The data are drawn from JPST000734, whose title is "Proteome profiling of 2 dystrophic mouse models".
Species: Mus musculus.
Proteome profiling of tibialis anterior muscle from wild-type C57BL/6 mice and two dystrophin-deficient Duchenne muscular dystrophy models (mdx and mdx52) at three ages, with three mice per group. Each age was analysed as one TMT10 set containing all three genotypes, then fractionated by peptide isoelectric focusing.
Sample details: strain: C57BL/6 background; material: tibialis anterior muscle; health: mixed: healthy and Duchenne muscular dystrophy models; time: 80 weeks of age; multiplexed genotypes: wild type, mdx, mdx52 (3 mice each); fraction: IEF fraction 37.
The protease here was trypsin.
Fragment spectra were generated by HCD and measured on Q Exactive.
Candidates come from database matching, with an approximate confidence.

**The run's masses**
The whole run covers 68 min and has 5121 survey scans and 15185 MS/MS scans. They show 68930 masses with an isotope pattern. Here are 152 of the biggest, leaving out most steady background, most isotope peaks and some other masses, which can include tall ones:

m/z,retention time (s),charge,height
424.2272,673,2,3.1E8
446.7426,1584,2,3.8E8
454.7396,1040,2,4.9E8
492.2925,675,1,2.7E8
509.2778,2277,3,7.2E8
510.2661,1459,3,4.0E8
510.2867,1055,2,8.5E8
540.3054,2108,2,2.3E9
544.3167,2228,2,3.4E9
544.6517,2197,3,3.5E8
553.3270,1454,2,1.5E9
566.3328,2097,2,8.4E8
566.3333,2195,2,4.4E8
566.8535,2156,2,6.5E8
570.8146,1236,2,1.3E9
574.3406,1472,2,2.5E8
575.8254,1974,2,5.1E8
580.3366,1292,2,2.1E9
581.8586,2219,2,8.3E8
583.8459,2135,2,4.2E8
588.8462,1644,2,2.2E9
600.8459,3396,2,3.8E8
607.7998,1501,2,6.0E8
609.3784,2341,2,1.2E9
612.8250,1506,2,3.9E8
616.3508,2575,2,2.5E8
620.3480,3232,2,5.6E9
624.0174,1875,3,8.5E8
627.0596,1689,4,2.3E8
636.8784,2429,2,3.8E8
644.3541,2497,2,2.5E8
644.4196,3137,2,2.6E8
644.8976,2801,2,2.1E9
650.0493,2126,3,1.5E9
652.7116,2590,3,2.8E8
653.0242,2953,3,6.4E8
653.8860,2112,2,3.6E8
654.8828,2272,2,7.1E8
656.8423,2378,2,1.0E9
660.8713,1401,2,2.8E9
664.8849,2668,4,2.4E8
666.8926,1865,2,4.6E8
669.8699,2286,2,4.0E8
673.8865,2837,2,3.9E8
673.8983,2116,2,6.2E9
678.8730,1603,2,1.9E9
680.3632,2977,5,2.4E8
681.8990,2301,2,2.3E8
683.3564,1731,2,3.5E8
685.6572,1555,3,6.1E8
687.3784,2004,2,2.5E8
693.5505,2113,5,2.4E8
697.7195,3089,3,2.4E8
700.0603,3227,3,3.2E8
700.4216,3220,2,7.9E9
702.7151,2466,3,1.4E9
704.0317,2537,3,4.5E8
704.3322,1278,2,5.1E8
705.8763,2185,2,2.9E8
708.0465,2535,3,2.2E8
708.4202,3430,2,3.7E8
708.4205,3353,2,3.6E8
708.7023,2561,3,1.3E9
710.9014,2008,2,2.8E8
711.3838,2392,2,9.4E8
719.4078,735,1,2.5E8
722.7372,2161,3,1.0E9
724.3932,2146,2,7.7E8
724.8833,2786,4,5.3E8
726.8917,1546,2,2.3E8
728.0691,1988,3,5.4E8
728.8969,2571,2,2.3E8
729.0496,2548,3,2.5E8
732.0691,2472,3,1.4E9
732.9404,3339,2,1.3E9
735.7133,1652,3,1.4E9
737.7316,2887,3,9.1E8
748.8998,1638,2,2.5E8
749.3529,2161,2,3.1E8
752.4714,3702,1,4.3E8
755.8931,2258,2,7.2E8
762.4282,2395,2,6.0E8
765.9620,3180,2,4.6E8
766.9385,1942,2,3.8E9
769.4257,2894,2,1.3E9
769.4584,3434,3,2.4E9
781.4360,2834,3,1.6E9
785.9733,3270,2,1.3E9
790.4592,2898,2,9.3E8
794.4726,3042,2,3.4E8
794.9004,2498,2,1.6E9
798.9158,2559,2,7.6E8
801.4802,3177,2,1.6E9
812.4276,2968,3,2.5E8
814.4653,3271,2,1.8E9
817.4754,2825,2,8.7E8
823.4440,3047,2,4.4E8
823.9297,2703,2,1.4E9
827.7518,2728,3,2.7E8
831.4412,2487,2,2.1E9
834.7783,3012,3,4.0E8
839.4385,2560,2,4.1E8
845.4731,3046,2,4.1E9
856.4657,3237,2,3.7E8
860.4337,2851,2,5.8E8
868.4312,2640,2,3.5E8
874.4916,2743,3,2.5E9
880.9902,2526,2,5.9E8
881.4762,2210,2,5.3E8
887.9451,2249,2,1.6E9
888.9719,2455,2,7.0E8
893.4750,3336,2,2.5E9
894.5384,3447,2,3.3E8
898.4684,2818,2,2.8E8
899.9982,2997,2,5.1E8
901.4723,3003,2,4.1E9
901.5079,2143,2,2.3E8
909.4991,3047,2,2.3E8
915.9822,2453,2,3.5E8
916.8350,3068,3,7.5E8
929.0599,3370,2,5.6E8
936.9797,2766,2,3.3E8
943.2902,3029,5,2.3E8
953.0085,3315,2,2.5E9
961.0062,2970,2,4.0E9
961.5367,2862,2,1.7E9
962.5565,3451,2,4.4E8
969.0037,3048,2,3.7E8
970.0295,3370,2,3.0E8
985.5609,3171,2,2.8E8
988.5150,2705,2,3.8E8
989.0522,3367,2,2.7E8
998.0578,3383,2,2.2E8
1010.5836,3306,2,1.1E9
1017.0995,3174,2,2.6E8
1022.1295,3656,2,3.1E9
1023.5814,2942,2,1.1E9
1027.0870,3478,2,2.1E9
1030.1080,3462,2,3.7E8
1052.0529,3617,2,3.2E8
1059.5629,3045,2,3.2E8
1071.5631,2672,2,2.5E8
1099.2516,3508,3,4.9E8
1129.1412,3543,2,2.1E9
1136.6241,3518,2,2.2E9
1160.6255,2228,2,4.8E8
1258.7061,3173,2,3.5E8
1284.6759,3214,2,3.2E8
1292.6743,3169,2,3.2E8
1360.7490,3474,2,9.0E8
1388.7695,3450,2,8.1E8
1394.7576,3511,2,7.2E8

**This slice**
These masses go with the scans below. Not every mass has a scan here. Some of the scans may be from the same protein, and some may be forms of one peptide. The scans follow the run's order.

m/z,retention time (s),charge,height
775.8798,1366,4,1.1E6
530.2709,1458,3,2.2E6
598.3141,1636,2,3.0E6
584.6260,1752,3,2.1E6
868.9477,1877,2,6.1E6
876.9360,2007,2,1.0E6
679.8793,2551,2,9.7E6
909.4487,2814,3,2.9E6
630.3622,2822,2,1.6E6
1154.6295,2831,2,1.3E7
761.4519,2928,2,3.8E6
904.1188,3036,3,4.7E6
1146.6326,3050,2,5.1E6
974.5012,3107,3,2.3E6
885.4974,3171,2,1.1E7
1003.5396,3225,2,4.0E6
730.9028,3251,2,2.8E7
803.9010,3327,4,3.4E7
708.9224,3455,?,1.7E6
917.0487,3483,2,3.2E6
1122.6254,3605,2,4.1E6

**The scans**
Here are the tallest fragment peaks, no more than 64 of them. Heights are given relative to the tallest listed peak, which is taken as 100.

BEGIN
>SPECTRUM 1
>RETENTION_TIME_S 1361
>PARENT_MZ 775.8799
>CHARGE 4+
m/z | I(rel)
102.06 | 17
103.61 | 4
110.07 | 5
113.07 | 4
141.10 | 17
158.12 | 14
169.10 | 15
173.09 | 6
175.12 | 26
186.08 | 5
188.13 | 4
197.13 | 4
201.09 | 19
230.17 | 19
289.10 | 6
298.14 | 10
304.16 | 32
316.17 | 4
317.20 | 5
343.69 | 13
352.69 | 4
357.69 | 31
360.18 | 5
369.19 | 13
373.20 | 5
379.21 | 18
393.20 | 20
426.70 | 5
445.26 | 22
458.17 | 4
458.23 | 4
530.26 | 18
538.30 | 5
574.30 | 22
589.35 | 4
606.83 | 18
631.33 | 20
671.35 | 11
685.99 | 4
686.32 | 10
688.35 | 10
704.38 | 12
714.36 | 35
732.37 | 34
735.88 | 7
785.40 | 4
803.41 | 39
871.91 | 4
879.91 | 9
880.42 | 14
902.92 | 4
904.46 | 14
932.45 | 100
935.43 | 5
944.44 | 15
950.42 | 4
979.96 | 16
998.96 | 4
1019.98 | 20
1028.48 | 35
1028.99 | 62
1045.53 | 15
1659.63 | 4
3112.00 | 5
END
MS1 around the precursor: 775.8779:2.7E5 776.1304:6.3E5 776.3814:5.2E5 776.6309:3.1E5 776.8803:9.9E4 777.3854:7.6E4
Candidate: [TMT6plex]-SQEGTAEIPAEC[Carbamidomethyl]QEEHSK[TMT6plex]TPEER
How sure: 0.99
From: 182 kDa tankyrase-1-binding protein (Tnks1bp1, P58871)
Peak labels:
m/z 175.12: y1+
m/z 304.16: y2+
m/z 530.26: y4+
m/z 538.30: y7++
m/z 606.83: y8++
m/z 671.35: y9++
m/z 735.88: y10++
m/z 879.91: y12++
m/z 944.44: y13++
m/z 979.96: y14++
m/z 1028.48: y15++
m/z 685.99: y15+++
m/z 317.20: b1+
m/z 445.26: b2+
m/z 574.30: b3+
m/z 631.33: b4+
m/z 732.37: b5+
m/z 803.41: b6+
m/z 932.45: b7+
m/z 1045.53: b8+
m/z 935.43: y13-H2O++
m/z 1019.98: y15-NH3++
m/z 714.36: b5-H2O+
m/z 785.40: b6-H2O+
m/z 704.38: a5+
m/z 904.46: a7+
m/z 141.10: internal PA-CO
m/z 169.10: internal PA
m/z 173.09: internal TA
m/z 201.09: internal AE
m/z 289.10: internal C[Carbamidomethyl]Q
m/z 298.14: internal PAE
m/z 458.17: internal PAEC[Carbamidomethyl]
m/z 102.06: imm E
m/z 110.07: imm H
m/z 230.17: intact tag
m/z 880.42: y12++ isotope
m/z 1028.99: y15++ isotope

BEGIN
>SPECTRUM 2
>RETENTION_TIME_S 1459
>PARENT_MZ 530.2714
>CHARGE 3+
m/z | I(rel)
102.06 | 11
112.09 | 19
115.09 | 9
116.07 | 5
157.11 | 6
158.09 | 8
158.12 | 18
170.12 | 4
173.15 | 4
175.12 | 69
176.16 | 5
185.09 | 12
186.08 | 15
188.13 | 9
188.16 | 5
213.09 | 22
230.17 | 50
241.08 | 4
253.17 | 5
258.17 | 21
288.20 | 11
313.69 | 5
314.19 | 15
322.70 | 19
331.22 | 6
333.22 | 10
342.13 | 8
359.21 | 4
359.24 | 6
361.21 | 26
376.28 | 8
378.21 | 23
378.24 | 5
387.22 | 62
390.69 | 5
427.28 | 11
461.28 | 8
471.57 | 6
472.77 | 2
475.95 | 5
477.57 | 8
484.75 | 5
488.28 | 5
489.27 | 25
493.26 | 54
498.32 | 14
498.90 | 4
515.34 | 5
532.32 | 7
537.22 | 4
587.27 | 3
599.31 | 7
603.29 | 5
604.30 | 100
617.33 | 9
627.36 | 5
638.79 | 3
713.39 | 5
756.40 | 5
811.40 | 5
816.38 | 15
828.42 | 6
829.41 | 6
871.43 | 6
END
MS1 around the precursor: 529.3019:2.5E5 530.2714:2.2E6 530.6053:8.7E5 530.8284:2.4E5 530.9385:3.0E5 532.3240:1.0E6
Candidate: [TMT6plex]-MQDPDEEALRR
How sure: 0.99
From: LIM domain-binding protein 3 (Ldb3, Q9JKS4)
Peak labels:
m/z 175.12: y1+
m/z 331.22: y2+
m/z 515.34: y4+
m/z 258.17: y4++
m/z 322.70: y5++
m/z 387.22: y6++
m/z 493.26: y8++
m/z 361.21: b1+
m/z 489.27: b2+
m/z 604.30: b3+
m/z 816.38: b5+
m/z 157.11: y1-H2O+
m/z 158.09: y1-NH3+
m/z 314.19: y2-NH3+
m/z 427.28: y3-NH3+
m/z 498.32: y4-NH3+
m/z 627.36: y5-NH3+
m/z 313.69: y5-H2O++
m/z 756.40: y6-NH3+
m/z 378.21: y6-H2O++
m/z 871.43: y7-NH3+
m/z 484.75: y8-NH3++
m/z 587.27: b3-NH3+
m/z 333.22: a1+
m/z 461.28: a2+
m/z 185.09: internal DP-CO
m/z 213.09: internal DP
m/z 342.13: internal PDE
m/z 102.06: imm E
m/z 112.09: imm R-NH3
m/z 230.17: intact tag

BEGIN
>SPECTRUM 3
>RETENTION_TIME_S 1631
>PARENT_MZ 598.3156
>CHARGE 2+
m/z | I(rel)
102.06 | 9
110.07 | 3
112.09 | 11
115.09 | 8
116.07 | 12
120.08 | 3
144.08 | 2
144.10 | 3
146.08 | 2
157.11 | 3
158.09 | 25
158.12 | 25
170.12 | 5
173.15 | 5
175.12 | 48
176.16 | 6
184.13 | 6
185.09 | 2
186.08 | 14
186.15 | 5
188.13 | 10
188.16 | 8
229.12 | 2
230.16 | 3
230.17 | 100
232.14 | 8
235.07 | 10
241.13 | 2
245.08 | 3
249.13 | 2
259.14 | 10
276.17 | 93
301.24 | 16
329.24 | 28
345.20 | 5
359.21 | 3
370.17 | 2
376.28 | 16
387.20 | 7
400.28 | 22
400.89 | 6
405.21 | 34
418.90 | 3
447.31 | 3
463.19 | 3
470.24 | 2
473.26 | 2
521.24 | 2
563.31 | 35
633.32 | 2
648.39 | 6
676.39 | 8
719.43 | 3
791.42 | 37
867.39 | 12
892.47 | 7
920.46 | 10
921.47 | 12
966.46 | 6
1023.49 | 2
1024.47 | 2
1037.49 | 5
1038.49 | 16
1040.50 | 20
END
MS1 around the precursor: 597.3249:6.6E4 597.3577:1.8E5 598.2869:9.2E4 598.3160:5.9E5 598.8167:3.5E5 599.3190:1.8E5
Candidate: [TMT6plex]-VAM[Dioxidation]IDETR
How sure: 0.90
From: MICOS complex subunit Mic60 (Immt, Q8CAQ8)
Peak labels:
m/z 175.12: y1+
m/z 276.17: y2+
m/z 405.21: y3+
m/z 633.32: y5+
m/z 867.39: y7+
m/z 329.24: b1+
m/z 400.28: b2+
m/z 563.31: b3+
m/z 676.39: b4+
m/z 791.42: b5+
m/z 920.46: b6+
m/z 157.11: y1-H2O+
m/z 158.09: y1-NH3+
m/z 259.14: y2-NH3+
m/z 387.20: y3-H2O+
m/z 301.24: a1+
m/z 648.39: a4+
m/z 892.47: a6+
m/z 229.12: internal ID
m/z 235.07: internal AM[Dioxidation]
m/z 245.08: internal DE
m/z 463.19: internal AM[Dioxidation]ID
m/z 102.06: imm E
m/z 112.09: imm R-NH3
m/z 230.17: intact tag

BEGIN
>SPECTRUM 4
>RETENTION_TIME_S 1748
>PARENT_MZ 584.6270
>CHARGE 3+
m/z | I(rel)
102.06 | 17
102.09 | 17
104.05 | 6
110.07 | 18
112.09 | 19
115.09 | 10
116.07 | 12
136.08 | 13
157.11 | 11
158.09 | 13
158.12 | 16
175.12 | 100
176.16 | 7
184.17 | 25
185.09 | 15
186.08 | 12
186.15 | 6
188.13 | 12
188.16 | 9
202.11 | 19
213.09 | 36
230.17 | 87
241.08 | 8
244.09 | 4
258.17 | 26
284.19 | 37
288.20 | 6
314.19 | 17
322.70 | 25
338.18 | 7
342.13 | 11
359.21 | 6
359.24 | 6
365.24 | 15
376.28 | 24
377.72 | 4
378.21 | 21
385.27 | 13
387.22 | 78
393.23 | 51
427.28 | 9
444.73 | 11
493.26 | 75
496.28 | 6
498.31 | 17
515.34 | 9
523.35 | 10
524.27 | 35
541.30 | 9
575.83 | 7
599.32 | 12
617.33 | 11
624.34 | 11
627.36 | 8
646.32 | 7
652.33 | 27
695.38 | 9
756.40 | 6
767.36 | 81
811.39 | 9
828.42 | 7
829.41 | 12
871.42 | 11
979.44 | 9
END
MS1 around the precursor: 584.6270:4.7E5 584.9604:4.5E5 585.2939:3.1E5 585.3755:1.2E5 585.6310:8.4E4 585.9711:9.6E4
Compared with scan 2, this peptide measures about 163.07 Da heavier. The peaks in common include scan 2's y1+, y4+, y4++, y5++, y6++ and y8++. Shifted by that mass: scan 2's b1+ to 524.27 (b2+ here), b2+ to 652.33 (b3+ here), b3+ to 767.36 (b4+ here), b5+ to 979.44 (b6+ here).
Candidate: [TMT6plex]-YMQDPDEEALRR
How sure: 0.99
From: LIM domain-binding protein 3 (Ldb3, Q9JKS4)
Peak labels:
m/z 175.12: y1+
m/z 515.34: y4+
m/z 258.17: y4++
m/z 322.70: y5++
m/z 387.22: y6++
m/z 444.73: y7++
m/z 493.26: y8++
m/z 393.23: b1+
m/z 524.27: b2+
m/z 652.33: b3+
m/z 767.36: b4+
m/z 979.44: b6+
m/z 157.11: y1-H2O+
m/z 158.09: y1-NH3+
m/z 314.19: y2-NH3+
m/z 427.28: y3-NH3+
m/z 498.31: y4-NH3+
m/z 627.36: y5-NH3+
m/z 756.40: y6-NH3+
m/z 378.21: y6-H2O++
m/z 871.42: y7-NH3+
m/z 365.24: a1+
m/z 496.28: a2+
m/z 624.34: a3+
m/z 185.09: internal DP-CO
m/z 213.09: internal DP
m/z 244.09: internal QD
m/z 342.13: internal PDE
m/z 102.06: imm E
m/z 104.05: imm M
m/z 112.09: imm R-NH3
m/z 136.08: imm Y
m/z 230.17: intact tag

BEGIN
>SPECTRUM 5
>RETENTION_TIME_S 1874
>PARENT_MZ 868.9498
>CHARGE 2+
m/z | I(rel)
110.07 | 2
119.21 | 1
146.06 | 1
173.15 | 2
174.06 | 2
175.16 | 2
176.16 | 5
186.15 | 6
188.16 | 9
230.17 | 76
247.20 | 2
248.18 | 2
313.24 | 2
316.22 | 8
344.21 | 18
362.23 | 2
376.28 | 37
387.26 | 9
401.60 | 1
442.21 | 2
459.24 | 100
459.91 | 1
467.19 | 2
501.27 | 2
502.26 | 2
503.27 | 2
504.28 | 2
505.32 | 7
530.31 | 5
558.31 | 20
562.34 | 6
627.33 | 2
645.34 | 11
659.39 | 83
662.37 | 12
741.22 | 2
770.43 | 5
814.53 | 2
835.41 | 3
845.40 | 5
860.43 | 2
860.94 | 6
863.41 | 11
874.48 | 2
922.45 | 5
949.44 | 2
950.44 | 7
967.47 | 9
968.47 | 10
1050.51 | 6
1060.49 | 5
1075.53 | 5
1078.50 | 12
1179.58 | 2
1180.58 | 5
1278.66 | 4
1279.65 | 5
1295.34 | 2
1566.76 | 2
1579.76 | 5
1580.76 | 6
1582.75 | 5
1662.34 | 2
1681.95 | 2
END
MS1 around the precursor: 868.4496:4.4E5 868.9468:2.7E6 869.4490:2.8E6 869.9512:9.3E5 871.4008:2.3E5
Candidate: [TMT6plex]-NDVSW[Dioxidation]SQPGEK[TMT6plex]
How sure: 0.90
From: Phosphatidylinositol-binding clathrin assembly protein (Picalm, Q7M6Y3)
Peak labels:
m/z 376.28: y1+
m/z 505.32: y2+
m/z 562.34: y3+
m/z 659.39: y4+
m/z 874.48: y6+
m/z 1179.58: y8+
m/z 1278.66: y9+
m/z 344.21: b1+
m/z 459.24: b2+
m/z 558.31: b3+
m/z 645.34: b4+
m/z 863.41: b5+
m/z 950.44: b6+
m/z 1078.50: b7+
m/z 770.43: y5-NH3+
m/z 1075.53: y7-NH3+
m/z 442.21: b2-NH3+
m/z 627.33: b4-H2O+
m/z 845.40: b5-H2O+
m/z 1060.49: b7-H2O+
m/z 316.22: a1+
m/z 530.31: a3+
m/z 835.41: a5+
m/z 922.45: a6+
m/z 1050.51: a7+
m/z 860.43: p-NH3++
m/z 230.17: intact tag
m/z 1279.65: y9+ isotope

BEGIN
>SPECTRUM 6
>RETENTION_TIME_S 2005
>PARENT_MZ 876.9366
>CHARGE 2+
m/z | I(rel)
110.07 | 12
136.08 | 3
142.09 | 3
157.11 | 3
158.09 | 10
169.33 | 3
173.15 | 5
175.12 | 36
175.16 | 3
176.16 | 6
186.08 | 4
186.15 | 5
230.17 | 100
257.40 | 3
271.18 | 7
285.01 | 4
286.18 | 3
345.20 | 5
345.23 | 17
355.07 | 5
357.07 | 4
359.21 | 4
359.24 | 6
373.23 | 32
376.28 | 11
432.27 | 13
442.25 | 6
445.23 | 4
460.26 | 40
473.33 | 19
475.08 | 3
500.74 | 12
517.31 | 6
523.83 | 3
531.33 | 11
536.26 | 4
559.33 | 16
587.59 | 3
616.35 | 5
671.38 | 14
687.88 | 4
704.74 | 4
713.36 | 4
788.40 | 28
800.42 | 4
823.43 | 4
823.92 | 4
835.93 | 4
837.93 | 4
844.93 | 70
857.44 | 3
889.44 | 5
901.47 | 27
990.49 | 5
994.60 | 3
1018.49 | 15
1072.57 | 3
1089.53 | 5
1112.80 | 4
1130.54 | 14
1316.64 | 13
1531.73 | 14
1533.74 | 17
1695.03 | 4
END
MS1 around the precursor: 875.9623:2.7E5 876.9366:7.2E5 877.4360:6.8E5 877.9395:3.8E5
Candidate: [TMT6plex]-E[Methyl]SVGGDTEAM[Oxidation]ASALR
How sure: 0.90
From: Mannose-6-phosphate isomerase (Mpi, Q924M7)
Peak labels:
m/z 175.12: y1+
m/z 359.24: y3+
m/z 517.31: y5+
m/z 373.23: b1+
m/z 460.26: b2+
m/z 559.33: b3+
m/z 616.35: b4+
m/z 788.40: b6+
m/z 889.44: b7+
m/z 1018.49: b8+
m/z 1089.53: b9+
m/z 157.11: y1-H2O+
m/z 158.09: y1-NH3+
m/z 271.18: y2-NH3+
m/z 671.38: y7-CH4SO+
m/z 800.42: y8-CH4SO+
m/z 901.47: y9-CH4SO+
m/z 1130.54: y12-CH4SO+
m/z 1316.64: y14-CH4SO+
m/z 442.25: b2-H2O+
m/z 345.23: a1+
m/z 432.27: a2+
m/z 531.33: a3+
m/z 990.49: a8+
m/z 844.93: p-CH4SO++
m/z 230.17: intact tag

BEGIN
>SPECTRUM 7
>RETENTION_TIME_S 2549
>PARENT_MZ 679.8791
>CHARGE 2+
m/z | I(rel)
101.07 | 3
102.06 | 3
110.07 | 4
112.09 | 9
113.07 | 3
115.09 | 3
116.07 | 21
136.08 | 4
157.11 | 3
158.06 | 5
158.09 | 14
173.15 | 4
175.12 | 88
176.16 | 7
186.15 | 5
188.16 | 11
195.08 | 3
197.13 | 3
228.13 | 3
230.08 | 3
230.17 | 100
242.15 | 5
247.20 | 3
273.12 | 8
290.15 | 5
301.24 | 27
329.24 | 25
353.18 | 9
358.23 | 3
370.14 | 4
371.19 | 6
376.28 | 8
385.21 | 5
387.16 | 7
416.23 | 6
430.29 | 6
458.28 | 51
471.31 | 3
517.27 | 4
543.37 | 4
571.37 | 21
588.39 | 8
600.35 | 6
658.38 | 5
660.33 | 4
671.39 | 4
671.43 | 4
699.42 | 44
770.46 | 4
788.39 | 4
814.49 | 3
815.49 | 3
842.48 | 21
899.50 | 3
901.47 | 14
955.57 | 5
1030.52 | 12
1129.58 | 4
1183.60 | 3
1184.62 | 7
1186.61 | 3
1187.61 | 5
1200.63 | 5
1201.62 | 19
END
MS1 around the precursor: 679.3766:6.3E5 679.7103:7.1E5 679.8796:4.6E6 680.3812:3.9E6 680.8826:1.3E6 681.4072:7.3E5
Candidate: [TMT6plex]-VELQE[Methyl]LNDR
How sure: 0.90
From: Desmin (Des, P31001) (or a close relative)
Peak labels:
m/z 175.12: y1+
m/z 290.15: y2+
m/z 517.27: y4+
m/z 660.33: y5+
m/z 788.39: y6+
m/z 901.47: y7+
m/z 1030.52: y8+
m/z 329.24: b1+
m/z 458.28: b2+
m/z 571.37: b3+
m/z 699.42: b4+
m/z 842.48: b5+
m/z 955.57: b6+
m/z 157.11: y1-H2O+
m/z 158.09: y1-NH3+
m/z 273.12: y2-NH3+
m/z 387.16: y3-NH3+
m/z 301.24: a1+
m/z 430.29: a2+
m/z 543.37: a3+
m/z 671.43: a4+
m/z 814.49: a5+
m/z 228.13: internal LN
m/z 230.08: internal ND
m/z 242.15: internal LQ
m/z 353.18: internal ELQ-H2O
m/z 371.19: internal ELQ
m/z 385.21: internal LQE[Methyl]
m/z 101.07: imm Q
m/z 102.06: imm E
m/z 112.09: imm R-NH3
m/z 230.17: intact tag
m/z 815.49: a5+ isotope

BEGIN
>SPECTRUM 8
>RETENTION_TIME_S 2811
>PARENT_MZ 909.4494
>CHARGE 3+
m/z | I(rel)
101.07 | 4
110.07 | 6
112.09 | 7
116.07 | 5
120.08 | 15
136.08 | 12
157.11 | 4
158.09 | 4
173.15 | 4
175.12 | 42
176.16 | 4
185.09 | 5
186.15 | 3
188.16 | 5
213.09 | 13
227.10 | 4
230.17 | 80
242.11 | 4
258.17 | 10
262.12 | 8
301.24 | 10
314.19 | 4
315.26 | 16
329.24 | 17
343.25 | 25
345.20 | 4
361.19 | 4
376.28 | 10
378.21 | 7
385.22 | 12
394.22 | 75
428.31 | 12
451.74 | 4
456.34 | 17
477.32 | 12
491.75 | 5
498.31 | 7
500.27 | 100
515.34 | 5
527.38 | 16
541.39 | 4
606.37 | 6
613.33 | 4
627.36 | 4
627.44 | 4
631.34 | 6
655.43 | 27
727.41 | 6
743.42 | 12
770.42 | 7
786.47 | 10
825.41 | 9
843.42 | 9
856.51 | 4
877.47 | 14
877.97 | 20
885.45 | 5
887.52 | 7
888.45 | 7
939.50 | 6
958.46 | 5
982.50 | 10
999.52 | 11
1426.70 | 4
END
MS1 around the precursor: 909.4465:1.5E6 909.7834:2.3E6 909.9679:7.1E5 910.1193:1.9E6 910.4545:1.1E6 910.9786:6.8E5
Compared with scan 4, this peptide measures about 974.47 Da heavier. Shared peaks include scan 4's y1+, y4+ and y4++.
Candidate: [TMT6plex]-ILAQMTGTEYM[Oxidation]QDPDE[Methyl]EALRR
How sure: 0.80
Other contenders: [TMT6plex]-ILAQMTGTEYM[Oxidation]QDPDEE[Methyl]ALRR (0.10)
The peaks do not settle the modification site.
From: LIM domain-binding protein 3 (Ldb3, Q9JKS4)
Peak labels, assuming the first:
m/z 175.12: y1+
m/z 515.34: y4+
m/z 258.17: y4++
m/z 394.22: y6++
m/z 451.74: y7++
m/z 999.52: y8+
m/z 500.27: y8++
m/z 343.25: b1+
m/z 456.34: b2+
m/z 527.38: b3+
m/z 655.43: b4+
m/z 786.47: b5+
m/z 887.52: b6+
m/z 157.11: y1-H2O+
m/z 158.09: y1-NH3+
m/z 314.19: y2-NH3+
m/z 498.31: y4-NH3+
m/z 627.36: y5-NH3+
m/z 770.42: y6-NH3+
m/z 385.22: y6-H2O++
m/z 885.45: y7-NH3+
m/z 982.50: y8-NH3+
m/z 491.75: y8-NH3++
m/z 315.26: a1+
m/z 627.44: a4+
m/z 185.09: internal DP-CO
m/z 213.09: internal DP
m/z 101.07: imm Q
m/z 112.09: imm R-NH3
m/z 136.08: imm Y
m/z 230.17: intact tag

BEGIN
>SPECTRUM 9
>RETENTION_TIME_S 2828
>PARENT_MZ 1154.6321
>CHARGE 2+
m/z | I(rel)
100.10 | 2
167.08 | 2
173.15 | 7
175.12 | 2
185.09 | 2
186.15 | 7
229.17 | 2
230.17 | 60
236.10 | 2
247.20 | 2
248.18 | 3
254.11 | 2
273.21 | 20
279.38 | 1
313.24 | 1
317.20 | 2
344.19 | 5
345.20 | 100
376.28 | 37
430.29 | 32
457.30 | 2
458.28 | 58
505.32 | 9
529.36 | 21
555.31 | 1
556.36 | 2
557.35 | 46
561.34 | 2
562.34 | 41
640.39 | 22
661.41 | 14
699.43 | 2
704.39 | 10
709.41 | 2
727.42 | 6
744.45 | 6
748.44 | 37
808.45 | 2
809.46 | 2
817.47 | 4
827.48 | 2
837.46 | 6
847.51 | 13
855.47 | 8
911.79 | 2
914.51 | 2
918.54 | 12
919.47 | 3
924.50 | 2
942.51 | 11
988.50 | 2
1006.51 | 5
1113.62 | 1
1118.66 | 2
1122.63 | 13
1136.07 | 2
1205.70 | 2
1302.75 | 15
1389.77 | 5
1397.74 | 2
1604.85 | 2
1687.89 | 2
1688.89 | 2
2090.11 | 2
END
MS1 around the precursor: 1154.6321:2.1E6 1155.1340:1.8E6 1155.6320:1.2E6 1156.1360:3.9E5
Candidate: [TMT6plex]-DIVM[Oxidation]SQSPSSLAVSVGEK[TMT6plex]
How sure: 0.99
From: ENSMUSG00000076577 protein (Igkv8-30, Q52L64)
Peak labels:
m/z 376.28: y1+
m/z 505.32: y2+
m/z 562.34: y3+
m/z 661.41: y4+
m/z 748.44: y5+
m/z 847.51: y6+
m/z 918.54: y7+
m/z 1118.66: y9+
m/z 1205.70: y10+
m/z 1302.75: y11+
m/z 345.20: b1+
m/z 458.28: b2+
m/z 557.35: b3+
m/z 704.39: b4+
m/z 919.47: b6+
m/z 1006.51: b7+
m/z 640.39: b4-CH4SO+
m/z 727.42: b5-CH4SO+
m/z 855.47: b6-CH4SO+
m/z 942.51: b7-CH4SO+
m/z 988.50: b7-H2O+
m/z 317.20: a1+
m/z 430.29: a2+
m/z 529.36: a3+
m/z 1122.63: p-CH4SO++
m/z 167.08: internal SP-H2O
m/z 185.09: internal SP
m/z 555.31: internal PSSLAV
m/z 230.17: intact tag

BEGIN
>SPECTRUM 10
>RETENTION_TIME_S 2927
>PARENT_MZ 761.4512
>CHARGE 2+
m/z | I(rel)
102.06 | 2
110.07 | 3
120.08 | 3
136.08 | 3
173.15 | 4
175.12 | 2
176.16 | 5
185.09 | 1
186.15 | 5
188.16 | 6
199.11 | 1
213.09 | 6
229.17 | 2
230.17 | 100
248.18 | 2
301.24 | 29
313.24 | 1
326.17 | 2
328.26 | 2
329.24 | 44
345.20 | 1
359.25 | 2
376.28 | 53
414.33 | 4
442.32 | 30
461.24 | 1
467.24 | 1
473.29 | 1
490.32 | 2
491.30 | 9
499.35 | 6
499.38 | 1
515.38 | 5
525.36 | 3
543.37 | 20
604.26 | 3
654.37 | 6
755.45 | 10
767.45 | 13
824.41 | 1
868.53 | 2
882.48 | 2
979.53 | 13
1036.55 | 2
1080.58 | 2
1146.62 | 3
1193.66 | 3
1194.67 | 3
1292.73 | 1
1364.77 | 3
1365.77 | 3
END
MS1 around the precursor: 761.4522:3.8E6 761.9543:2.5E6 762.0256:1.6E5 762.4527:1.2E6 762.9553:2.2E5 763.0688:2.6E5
Candidate: [TMT6plex]-VLTPDLYN[Deamidated]K[TMT6plex]
How sure: 0.99
From: Creatine kinase M-type (Ckm, P07310)
Peak labels:
m/z 376.28: y1+
m/z 491.30: y2+
m/z 654.37: y3+
m/z 767.45: y4+
m/z 882.48: y5+
m/z 979.53: y6+
m/z 1080.58: y7+
m/z 1193.66: y8+
m/z 329.24: b1+
m/z 442.32: b2+
m/z 543.37: b3+
m/z 755.45: b5+
m/z 868.53: b6+
m/z 1146.62: b8+
m/z 359.25: y1-NH3+
m/z 473.29: y2-H2O+
m/z 525.36: b3-H2O+
m/z 301.24: a1+
m/z 414.33: a2+
m/z 515.38: a3+
m/z 185.09: internal PD-CO
m/z 199.11: internal TP
m/z 213.09: internal PD
m/z 326.17: internal PDL
m/z 604.26: internal PDLYN[Deamidated]
m/z 136.08: imm Y
m/z 230.17: intact tag
m/z 1194.67: y8+ isotope

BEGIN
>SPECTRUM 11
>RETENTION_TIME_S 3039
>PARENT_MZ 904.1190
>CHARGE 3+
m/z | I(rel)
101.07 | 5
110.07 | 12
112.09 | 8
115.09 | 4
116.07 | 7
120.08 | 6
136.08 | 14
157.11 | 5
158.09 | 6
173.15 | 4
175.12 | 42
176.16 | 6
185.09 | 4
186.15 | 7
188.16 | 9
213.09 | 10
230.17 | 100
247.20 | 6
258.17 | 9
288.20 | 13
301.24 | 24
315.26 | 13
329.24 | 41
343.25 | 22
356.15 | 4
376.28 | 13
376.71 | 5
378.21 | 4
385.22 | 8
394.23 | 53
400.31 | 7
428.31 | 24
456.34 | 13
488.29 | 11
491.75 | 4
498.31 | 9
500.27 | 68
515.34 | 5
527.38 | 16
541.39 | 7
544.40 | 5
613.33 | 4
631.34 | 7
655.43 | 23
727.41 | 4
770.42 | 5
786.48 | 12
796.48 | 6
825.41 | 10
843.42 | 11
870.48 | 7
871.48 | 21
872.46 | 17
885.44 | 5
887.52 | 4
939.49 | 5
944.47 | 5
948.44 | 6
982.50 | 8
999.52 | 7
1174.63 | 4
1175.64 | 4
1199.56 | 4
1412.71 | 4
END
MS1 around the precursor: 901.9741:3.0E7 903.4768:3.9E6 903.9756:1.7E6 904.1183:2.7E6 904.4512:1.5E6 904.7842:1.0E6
Candidate: [TMT6plex]-ILAQMTGTEYMQDPDE[Methyl]EALRR
How sure: 0.45
Other contenders: [TMT6plex]-ILAQMTGTEYMQDPDEE[Methyl]ALRR (0.45)
The peaks do not settle the modification site.
From: LIM domain-binding protein 3 (Ldb3, Q9JKS4)
Peak labels, assuming the first:
m/z 175.12: y1+
m/z 515.34: y4+
m/z 258.17: y4++
m/z 394.23: y6++
m/z 999.52: y8+
m/z 500.27: y8++
m/z 343.25: b1+
m/z 456.34: b2+
m/z 527.38: b3+
m/z 655.43: b4+
m/z 786.48: b5+
m/z 887.52: b6+
m/z 1174.63: b9+
m/z 157.11: y1-H2O+
m/z 158.09: y1-NH3+
m/z 498.31: y4-NH3+
m/z 770.42: y6-NH3+
m/z 385.22: y6-H2O++
m/z 885.44: y7-NH3+
m/z 982.50: y8-NH3+
m/z 491.75: y8-NH3++
m/z 315.26: a1+
m/z 185.09: internal DP-CO
m/z 213.09: internal DP
m/z 356.15: internal PDE[Methyl]
m/z 101.07: imm Q
m/z 112.09: imm R-NH3
m/z 136.08: imm Y
m/z 230.17: intact tag
m/z 1175.64: b9+ isotope

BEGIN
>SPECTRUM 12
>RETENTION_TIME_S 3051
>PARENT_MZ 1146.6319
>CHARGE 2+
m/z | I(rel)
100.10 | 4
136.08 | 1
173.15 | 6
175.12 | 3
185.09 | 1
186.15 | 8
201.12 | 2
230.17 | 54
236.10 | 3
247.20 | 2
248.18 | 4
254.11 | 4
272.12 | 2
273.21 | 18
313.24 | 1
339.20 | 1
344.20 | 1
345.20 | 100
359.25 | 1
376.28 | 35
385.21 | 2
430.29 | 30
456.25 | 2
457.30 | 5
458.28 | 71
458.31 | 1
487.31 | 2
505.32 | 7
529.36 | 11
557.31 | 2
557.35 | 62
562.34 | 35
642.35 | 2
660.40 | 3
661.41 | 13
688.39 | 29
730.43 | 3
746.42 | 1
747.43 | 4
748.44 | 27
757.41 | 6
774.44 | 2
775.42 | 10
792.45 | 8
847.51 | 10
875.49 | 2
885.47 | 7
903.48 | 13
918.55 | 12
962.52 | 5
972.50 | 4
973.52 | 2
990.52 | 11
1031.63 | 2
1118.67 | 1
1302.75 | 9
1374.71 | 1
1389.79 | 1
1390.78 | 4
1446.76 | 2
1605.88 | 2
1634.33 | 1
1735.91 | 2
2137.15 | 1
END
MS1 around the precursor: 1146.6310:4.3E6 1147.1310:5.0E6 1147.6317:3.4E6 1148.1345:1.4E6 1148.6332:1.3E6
Relative to scan 9, this peptide measures about 16.00 Da lighter. Recurring here: that scan's y2+, y3+, y4+, y5+, y6+, y7+, y9+ and y11+. Moved by the same mass: scan 9's b4+ to 688.39, b6+ to 903.48, b7+ to 990.52.
Candidate: [TMT6plex]-DIVMSQSPSSLAVSVGEK[TMT6plex]
How sure: 0.99
From: ENSMUSG00000076577 protein (Igkv8-30, Q52L64)
Peak labels:
m/z 376.28: y1+
m/z 505.32: y2+
m/z 562.34: y3+
m/z 661.41: y4+
m/z 748.44: y5+
m/z 847.51: y6+
m/z 918.55: y7+
m/z 1031.63: y8+
m/z 1118.67: y9+
m/z 1302.75: y11+
m/z 1389.79: y12+
m/z 1735.91: y15+
m/z 345.20: b1+
m/z 458.28: b2+
m/z 557.35: b3+
m/z 688.39: b4+
m/z 775.42: b5+
m/z 903.48: b6+
m/z 990.52: b7+
m/z 1374.71: b11+
m/z 359.25: y1-NH3+
m/z 487.31: y2-H2O+
m/z 730.43: y5-H2O+
m/z 757.41: b5-H2O+
m/z 885.47: b6-H2O+
m/z 972.50: b7-H2O+
m/z 430.29: a2+
m/z 529.36: a3+
m/z 660.40: a4+
m/z 747.43: a5+
m/z 875.49: a6+
m/z 962.52: a7+
m/z 185.09: internal SP
m/z 201.12: internal SL
m/z 254.11: internal SPS-H2O
m/z 272.12: internal SPS
m/z 385.21: internal PSSL
m/z 456.25: internal PSSLA
m/z 230.17: intact tag

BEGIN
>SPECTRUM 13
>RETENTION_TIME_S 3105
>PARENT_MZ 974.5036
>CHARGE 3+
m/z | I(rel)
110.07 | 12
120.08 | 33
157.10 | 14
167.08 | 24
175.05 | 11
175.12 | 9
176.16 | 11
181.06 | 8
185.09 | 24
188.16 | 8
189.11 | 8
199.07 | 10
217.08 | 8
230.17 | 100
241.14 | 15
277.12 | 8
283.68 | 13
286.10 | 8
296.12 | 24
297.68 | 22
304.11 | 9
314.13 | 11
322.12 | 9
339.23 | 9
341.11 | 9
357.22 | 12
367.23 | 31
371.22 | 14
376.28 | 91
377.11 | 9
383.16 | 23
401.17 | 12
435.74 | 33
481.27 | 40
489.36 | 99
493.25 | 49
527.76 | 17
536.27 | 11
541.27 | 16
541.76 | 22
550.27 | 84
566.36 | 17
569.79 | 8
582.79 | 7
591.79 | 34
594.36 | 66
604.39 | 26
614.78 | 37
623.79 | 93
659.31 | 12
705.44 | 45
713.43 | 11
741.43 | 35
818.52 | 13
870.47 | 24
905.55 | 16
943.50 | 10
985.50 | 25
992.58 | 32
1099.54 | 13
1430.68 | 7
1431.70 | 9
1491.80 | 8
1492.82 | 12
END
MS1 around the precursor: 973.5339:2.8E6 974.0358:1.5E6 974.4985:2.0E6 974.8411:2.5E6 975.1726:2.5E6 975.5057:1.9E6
Candidate: [TMT6plex]-HNLFEDNM[Oxidation]ALPSESVSSLTDLK[TMT6plex]
How sure: 0.99
From: Protein Niban 1 (Niban1, Q3UW53)
Peak labels:
m/z 376.28: y1+
m/z 489.36: y2+
m/z 604.39: y3+
m/z 705.44: y4+
m/z 818.52: y5+
m/z 905.55: y6+
m/z 992.58: y7+
m/z 1491.80: y12+
m/z 367.23: b1+
m/z 481.27: b2+
m/z 241.14: b2++
m/z 594.36: b3+
m/z 297.68: b3++
m/z 741.43: b4+
m/z 371.22: b4++
m/z 870.47: b5+
m/z 435.74: b5++
m/z 985.50: b6+
m/z 493.25: b6++
m/z 1099.54: b7+
m/z 550.27: b7++
m/z 623.79: b8++
m/z 659.31: b9++
m/z 1430.68: b10+
m/z 541.27: b7-H2O++
m/z 541.76: b7-NH3++
m/z 614.78: b8-H2O++
m/z 339.23: a1+
m/z 566.36: a3+
m/z 713.43: a4+
m/z 157.10: internal PS-CO
m/z 167.08: internal PS-H2O
m/z 185.09: internal PS
m/z 199.07: internal SE-H2O
m/z 217.08: internal SE
m/z 277.12: internal FE
m/z 286.10: internal SES-H2O
m/z 296.12: internal PSE-H2O
m/z 304.11: internal SES
m/z 314.13: internal PSE
m/z 377.11: internal DNM[Oxidation]
m/z 401.17: internal PSES
m/z 110.07: imm H
m/z 120.08: imm F
m/z 230.17: intact tag
m/z 1431.70: b10+ isotope
m/z 1492.82: y12+ isotope

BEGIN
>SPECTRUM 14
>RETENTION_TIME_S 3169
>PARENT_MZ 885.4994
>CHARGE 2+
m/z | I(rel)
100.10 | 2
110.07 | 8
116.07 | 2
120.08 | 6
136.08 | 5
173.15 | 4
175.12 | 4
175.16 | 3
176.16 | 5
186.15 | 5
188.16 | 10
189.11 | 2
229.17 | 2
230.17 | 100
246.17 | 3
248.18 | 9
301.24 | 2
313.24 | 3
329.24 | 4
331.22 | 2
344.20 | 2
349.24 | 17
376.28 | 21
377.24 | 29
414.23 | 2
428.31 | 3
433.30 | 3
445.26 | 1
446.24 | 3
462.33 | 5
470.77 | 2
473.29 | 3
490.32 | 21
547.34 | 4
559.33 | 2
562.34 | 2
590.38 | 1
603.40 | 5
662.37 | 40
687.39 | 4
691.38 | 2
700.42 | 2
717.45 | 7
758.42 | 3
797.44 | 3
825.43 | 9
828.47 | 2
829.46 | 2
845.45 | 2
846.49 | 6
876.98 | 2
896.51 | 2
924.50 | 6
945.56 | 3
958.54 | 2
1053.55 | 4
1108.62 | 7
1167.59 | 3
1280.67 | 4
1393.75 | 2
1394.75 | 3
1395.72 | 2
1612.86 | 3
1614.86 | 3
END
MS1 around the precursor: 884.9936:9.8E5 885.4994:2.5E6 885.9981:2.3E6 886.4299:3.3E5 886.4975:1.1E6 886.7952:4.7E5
Candidate: [TMT6plex]-FLGDYVENLNK[TMT6plex]
How sure: 0.99
From: Intermembrane lipid transfer protein VPS13C (Vps13c, Q8BX70)
Peak labels:
m/z 376.28: y1+
m/z 603.40: y3+
m/z 717.45: y4+
m/z 846.49: y5+
m/z 945.56: y6+
m/z 1108.62: y7+
m/z 1393.75: y10+
m/z 377.24: b1+
m/z 490.32: b2+
m/z 547.34: b3+
m/z 662.37: b4+
m/z 825.43: b5+
m/z 924.50: b6+
m/z 1053.55: b7+
m/z 1167.59: b8+
m/z 1280.67: b9+
m/z 473.29: y2-NH3+
m/z 700.42: y4-NH3+
m/z 828.47: y5-H2O+
m/z 829.46: y5-NH3+
m/z 349.24: a1+
m/z 462.33: a2+
m/z 797.44: a5+
m/z 896.51: a6+
m/z 876.98: p-NH3++
m/z 120.08: imm F
m/z 136.08: imm Y
m/z 230.17: intact tag
m/z 1394.75: y10+ isotope

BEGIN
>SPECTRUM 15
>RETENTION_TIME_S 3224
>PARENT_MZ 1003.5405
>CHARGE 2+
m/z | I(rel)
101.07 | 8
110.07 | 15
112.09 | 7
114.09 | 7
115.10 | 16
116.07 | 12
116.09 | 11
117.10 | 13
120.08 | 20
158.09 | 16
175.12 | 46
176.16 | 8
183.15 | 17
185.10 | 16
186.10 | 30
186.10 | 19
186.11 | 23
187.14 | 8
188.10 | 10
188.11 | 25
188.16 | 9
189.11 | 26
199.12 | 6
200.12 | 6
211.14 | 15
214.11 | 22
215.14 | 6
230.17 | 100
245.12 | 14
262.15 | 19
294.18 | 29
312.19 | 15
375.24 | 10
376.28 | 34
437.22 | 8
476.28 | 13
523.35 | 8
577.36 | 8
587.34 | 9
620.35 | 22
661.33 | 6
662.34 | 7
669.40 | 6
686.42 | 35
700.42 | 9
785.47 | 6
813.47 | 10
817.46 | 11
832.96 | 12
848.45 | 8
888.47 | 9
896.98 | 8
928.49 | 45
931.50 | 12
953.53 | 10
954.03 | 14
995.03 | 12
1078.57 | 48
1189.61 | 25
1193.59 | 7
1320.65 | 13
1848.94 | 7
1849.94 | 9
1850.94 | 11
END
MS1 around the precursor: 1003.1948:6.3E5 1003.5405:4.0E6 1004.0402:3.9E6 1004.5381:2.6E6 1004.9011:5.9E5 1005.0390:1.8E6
Candidate: [TMT6plex]-LQGGK[Succinyl]DFNMPLTISR
How sure: 0.90
From: LIM domain-binding protein 3 (Ldb3, Q9JKS4)
Peak labels:
m/z 175.12: y1+
m/z 262.15: y2+
m/z 375.24: y3+
m/z 476.28: y4+
m/z 686.42: y6+
m/z 817.46: y7+
m/z 931.50: y8+
m/z 1078.57: y9+
m/z 1193.59: y10+
m/z 813.47: b5+
m/z 928.49: b6+
m/z 1189.61: b8+
m/z 1320.65: b9+
m/z 158.09: y1-NH3+
m/z 245.12: y2-NH3+
m/z 669.40: y6-NH3+
m/z 785.47: a5+
m/z 995.03: p-NH3++
m/z 294.18: internal PLT-H2O
m/z 312.19: internal PLT
m/z 101.07: imm Q
m/z 112.09: imm R-NH3
m/z 120.08: imm F
m/z 230.17: intact tag

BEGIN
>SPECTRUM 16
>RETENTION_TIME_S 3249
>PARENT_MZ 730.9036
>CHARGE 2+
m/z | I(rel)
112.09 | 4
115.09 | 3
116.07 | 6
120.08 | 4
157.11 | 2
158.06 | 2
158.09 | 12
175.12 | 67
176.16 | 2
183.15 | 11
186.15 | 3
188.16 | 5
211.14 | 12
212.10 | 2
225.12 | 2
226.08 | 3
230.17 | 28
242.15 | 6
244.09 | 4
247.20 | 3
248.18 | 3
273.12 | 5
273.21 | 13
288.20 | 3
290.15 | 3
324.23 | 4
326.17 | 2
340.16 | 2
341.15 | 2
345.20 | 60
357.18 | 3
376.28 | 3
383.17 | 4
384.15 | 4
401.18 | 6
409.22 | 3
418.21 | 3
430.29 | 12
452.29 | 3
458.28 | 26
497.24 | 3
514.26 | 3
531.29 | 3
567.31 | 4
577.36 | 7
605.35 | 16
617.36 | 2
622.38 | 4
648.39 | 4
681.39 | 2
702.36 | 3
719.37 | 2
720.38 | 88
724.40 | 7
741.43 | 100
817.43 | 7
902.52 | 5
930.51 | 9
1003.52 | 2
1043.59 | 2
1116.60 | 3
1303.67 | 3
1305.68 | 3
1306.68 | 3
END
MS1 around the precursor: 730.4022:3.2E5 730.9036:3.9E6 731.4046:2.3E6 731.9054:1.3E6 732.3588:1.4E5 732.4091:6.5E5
Candidate: [TMT6plex]-DLFDPIIQDR
How sure: 0.99
From: Creatine kinase M-type (Ckm, P07310)
Peak labels:
m/z 175.12: y1+
m/z 290.15: y2+
m/z 418.21: y3+
m/z 531.29: y4+
m/z 741.43: y6+
m/z 1003.52: y8+
m/z 1116.60: y9+
m/z 345.20: b1+
m/z 458.28: b2+
m/z 605.35: b3+
m/z 720.38: b4+
m/z 817.43: b5+
m/z 930.51: b6+
m/z 1043.59: b7+
m/z 157.11: y1-H2O+
m/z 158.09: y1-NH3+
m/z 273.12: y2-NH3+
m/z 401.18: y3-NH3+
m/z 514.26: y4-NH3+
m/z 724.40: y6-NH3+
m/z 702.36: b4-H2O+
m/z 430.29: a2+
m/z 577.36: a3+
m/z 902.52: a6+
m/z 183.15: internal PI-CO
m/z 211.14: internal PI
m/z 242.15: internal IQ
m/z 244.09: internal QD
m/z 324.23: internal PII
m/z 326.17: internal DPI
m/z 357.18: internal IQD
m/z 452.29: internal PIIQ
m/z 567.31: internal PIIQD
m/z 112.09: imm R-NH3
m/z 120.08: imm F
m/z 230.17: intact tag

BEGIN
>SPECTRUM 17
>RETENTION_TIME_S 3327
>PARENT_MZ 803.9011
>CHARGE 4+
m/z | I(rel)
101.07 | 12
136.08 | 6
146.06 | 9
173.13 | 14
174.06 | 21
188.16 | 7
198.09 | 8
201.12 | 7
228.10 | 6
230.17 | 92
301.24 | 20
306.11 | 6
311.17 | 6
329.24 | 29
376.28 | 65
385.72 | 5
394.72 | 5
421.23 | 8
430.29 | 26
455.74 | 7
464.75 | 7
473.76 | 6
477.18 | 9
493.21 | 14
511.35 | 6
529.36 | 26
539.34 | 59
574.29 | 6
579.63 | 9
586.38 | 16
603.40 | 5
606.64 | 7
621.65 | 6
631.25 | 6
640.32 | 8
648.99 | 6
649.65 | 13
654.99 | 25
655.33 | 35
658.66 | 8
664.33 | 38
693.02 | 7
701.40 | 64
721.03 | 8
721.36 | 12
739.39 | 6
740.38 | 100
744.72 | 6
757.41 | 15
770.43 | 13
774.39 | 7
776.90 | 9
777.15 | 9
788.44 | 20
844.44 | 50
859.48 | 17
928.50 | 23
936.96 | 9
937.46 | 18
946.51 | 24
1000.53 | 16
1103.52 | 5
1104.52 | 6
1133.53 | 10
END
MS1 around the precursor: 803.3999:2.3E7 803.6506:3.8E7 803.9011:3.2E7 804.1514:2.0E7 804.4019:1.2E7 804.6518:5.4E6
Candidate: unknown

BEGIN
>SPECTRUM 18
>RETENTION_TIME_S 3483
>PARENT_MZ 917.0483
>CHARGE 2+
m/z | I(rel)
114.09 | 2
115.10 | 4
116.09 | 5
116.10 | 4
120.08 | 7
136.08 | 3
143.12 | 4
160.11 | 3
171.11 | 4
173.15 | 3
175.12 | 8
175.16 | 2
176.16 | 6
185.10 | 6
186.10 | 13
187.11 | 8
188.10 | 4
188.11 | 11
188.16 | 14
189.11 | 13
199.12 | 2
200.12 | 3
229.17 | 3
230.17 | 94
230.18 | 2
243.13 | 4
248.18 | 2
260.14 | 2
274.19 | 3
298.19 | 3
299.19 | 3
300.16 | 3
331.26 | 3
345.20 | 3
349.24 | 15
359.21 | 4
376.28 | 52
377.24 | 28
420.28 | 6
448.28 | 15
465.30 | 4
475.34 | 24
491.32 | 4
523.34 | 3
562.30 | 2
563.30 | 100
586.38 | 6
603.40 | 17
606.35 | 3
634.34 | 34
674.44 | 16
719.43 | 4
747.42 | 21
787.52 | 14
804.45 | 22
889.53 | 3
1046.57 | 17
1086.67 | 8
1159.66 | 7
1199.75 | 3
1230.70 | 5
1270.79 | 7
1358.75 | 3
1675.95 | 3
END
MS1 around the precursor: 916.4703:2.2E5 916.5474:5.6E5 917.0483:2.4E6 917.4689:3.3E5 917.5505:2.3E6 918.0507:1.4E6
Candidate: [TMT6plex]-FADALGLELAQVK[TMT6plex]
How sure: 0.99
From: Protein phosphatase 1 regulatory subunit (Ppp1r3d, A2AJW4)
Peak labels:
m/z 376.28: y1+
m/z 475.34: y2+
m/z 603.40: y3+
m/z 674.44: y4+
m/z 787.52: y5+
m/z 1086.67: y8+
m/z 1199.75: y9+
m/z 1270.79: y10+
m/z 377.24: b1+
m/z 448.28: b2+
m/z 563.30: b3+
m/z 634.34: b4+
m/z 747.42: b5+
m/z 804.45: b6+
m/z 1046.57: b8+
m/z 1159.66: b9+
m/z 1230.70: b10+
m/z 1358.75: b11+
m/z 586.38: y3-NH3+
m/z 349.24: a1+
m/z 420.28: a2+
m/z 606.35: a4+
m/z 719.43: a5+
m/z 143.12: internal LG-CO
m/z 171.11: internal LG
m/z 243.13: internal LE
m/z 300.16: internal DAL
m/z 120.08: imm F
m/z 230.17: intact tag

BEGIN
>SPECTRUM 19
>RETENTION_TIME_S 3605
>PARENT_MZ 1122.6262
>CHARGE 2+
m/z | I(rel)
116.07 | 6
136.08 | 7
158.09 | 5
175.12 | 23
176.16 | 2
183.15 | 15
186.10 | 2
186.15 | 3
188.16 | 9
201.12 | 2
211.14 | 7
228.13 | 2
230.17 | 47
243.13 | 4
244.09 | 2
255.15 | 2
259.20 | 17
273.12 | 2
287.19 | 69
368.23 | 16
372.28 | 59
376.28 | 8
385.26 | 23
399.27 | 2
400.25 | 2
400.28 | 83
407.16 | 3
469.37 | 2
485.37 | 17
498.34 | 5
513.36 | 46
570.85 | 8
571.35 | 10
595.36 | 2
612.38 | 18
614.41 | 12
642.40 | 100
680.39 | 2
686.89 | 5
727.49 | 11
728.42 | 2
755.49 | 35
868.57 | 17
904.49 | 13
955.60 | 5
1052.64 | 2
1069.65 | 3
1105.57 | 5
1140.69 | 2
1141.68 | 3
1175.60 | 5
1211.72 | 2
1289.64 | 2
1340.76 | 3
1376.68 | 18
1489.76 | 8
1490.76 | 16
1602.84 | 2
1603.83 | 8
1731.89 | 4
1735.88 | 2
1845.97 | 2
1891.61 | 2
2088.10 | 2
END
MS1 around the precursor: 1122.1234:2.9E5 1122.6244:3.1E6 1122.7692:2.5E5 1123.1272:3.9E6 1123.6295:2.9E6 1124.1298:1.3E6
Candidate: [TMT6plex]-GLIEIISNAAEYENIPIR
How sure: 0.99
From: U5 small nuclear ribonucleoprotein 200 kDa helicase (Snrnp200, Q6P4T2)
Peak labels:
m/z 175.12: y1+
m/z 385.26: y3+
m/z 498.34: y4+
m/z 612.38: y5+
m/z 904.49: y7+
m/z 1175.60: y10+
m/z 1289.64: y11+
m/z 1376.68: y12+
m/z 1489.76: y13+
m/z 1602.84: y14+
m/z 1731.89: y15+
m/z 287.19: b1+
m/z 400.28: b2+
m/z 513.36: b3+
m/z 642.40: b4+
m/z 755.49: b5+
m/z 868.57: b6+
m/z 955.60: b7+
m/z 1069.65: b8+
m/z 1140.69: b9+
m/z 1211.72: b10+
m/z 1340.76: b11+
m/z 158.09: y1-NH3+
m/z 368.23: y3-NH3+
m/z 595.36: y5-NH3+
m/z 259.20: a1+
m/z 372.28: a2+
m/z 485.37: a3+
m/z 614.41: a4+
m/z 727.49: a5+
m/z 183.15: internal IP-CO
m/z 201.12: internal IS
m/z 211.14: internal IP
m/z 228.13: internal NI
m/z 243.13: internal IE
m/z 244.09: internal EN
m/z 273.12: internal SNA
m/z 407.16: internal YEN
m/z 136.08: imm Y
m/z 230.17: intact tag
m/z 1141.68: b9+ isotope

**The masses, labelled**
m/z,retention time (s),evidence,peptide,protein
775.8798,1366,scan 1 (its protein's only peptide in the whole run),[TMT6plex]-SQEGTAEIPAEC[Carbamidomethyl]QEEHSK[TMT6plex]TPEER,Tnks1bp1 (rests on one peptide)
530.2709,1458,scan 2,[TMT6plex]-MQDPDEEALRR,Ldb3
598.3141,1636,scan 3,[TMT6plex]-VAM[Dioxidation]IDETR,Immt
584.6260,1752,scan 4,[TMT6plex]-YMQDPDEEALRR,Ldb3
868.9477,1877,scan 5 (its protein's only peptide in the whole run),[TMT6plex]-NDVSW[Dioxidation]SQPGEK[TMT6plex],Picalm (rests on one peptide)
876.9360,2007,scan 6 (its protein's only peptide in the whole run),[TMT6plex]-E[Methyl]SVGGDTEAM[Oxidation]ASALR,Mpi (rests on one peptide)
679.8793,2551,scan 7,[TMT6plex]-VELQE[Methyl]LNDR,Des (or a close relative)
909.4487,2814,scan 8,[TMT6plex]-ILAQMTGTEYM[Oxidation]QDPDE[Methyl]EALRR (site uncertain),Ldb3
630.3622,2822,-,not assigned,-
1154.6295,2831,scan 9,[TMT6plex]-DIVM[Oxidation]SQSPSSLAVSVGEK[TMT6plex],Igkv8-30
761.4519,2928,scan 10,[TMT6plex]-VLTPDLYN[Deamidated]K[TMT6plex],Ckm
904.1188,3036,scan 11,[TMT6plex]-ILAQMTGTEYMQDPDE[Methyl]EALRR (site uncertain),Ldb3
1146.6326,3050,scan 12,[TMT6plex]-DIVMSQSPSSLAVSVGEK[TMT6plex],Igkv8-30
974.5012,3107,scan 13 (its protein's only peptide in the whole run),[TMT6plex]-HNLFEDNM[Oxidation]ALPSESVSSLTDLK[TMT6plex],Niban1 (rests on one peptide)
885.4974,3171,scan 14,[TMT6plex]-FLGDYVENLNK[TMT6plex],Vps13c
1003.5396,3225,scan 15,[TMT6plex]-LQGGK[Succinyl]DFNMPLTISR,Ldb3
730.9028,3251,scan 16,[TMT6plex]-DLFDPIIQDR,Ckm
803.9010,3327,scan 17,not assigned,-
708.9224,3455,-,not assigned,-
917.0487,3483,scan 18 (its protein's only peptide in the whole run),[TMT6plex]-FADALGLELAQVK[TMT6plex],Ppp1r3d (rests on one peptide)
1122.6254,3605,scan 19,[TMT6plex]-GLIEIISNAAEYENIPIR,Snrnp200

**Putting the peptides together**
- Scans 2, 4, 8, 11 and 15: 4 peptides of LIM domain-binding protein 3 (Ldb3, Q9JKS4). These scans cover residues 17-31 and 274-294 of its 723 residues.
- Scans 10 and 16: 2 peptides of Creatine kinase M-type (Ckm, P07310). These scans cover residues 33-41 and 87-96 of its 381 residues.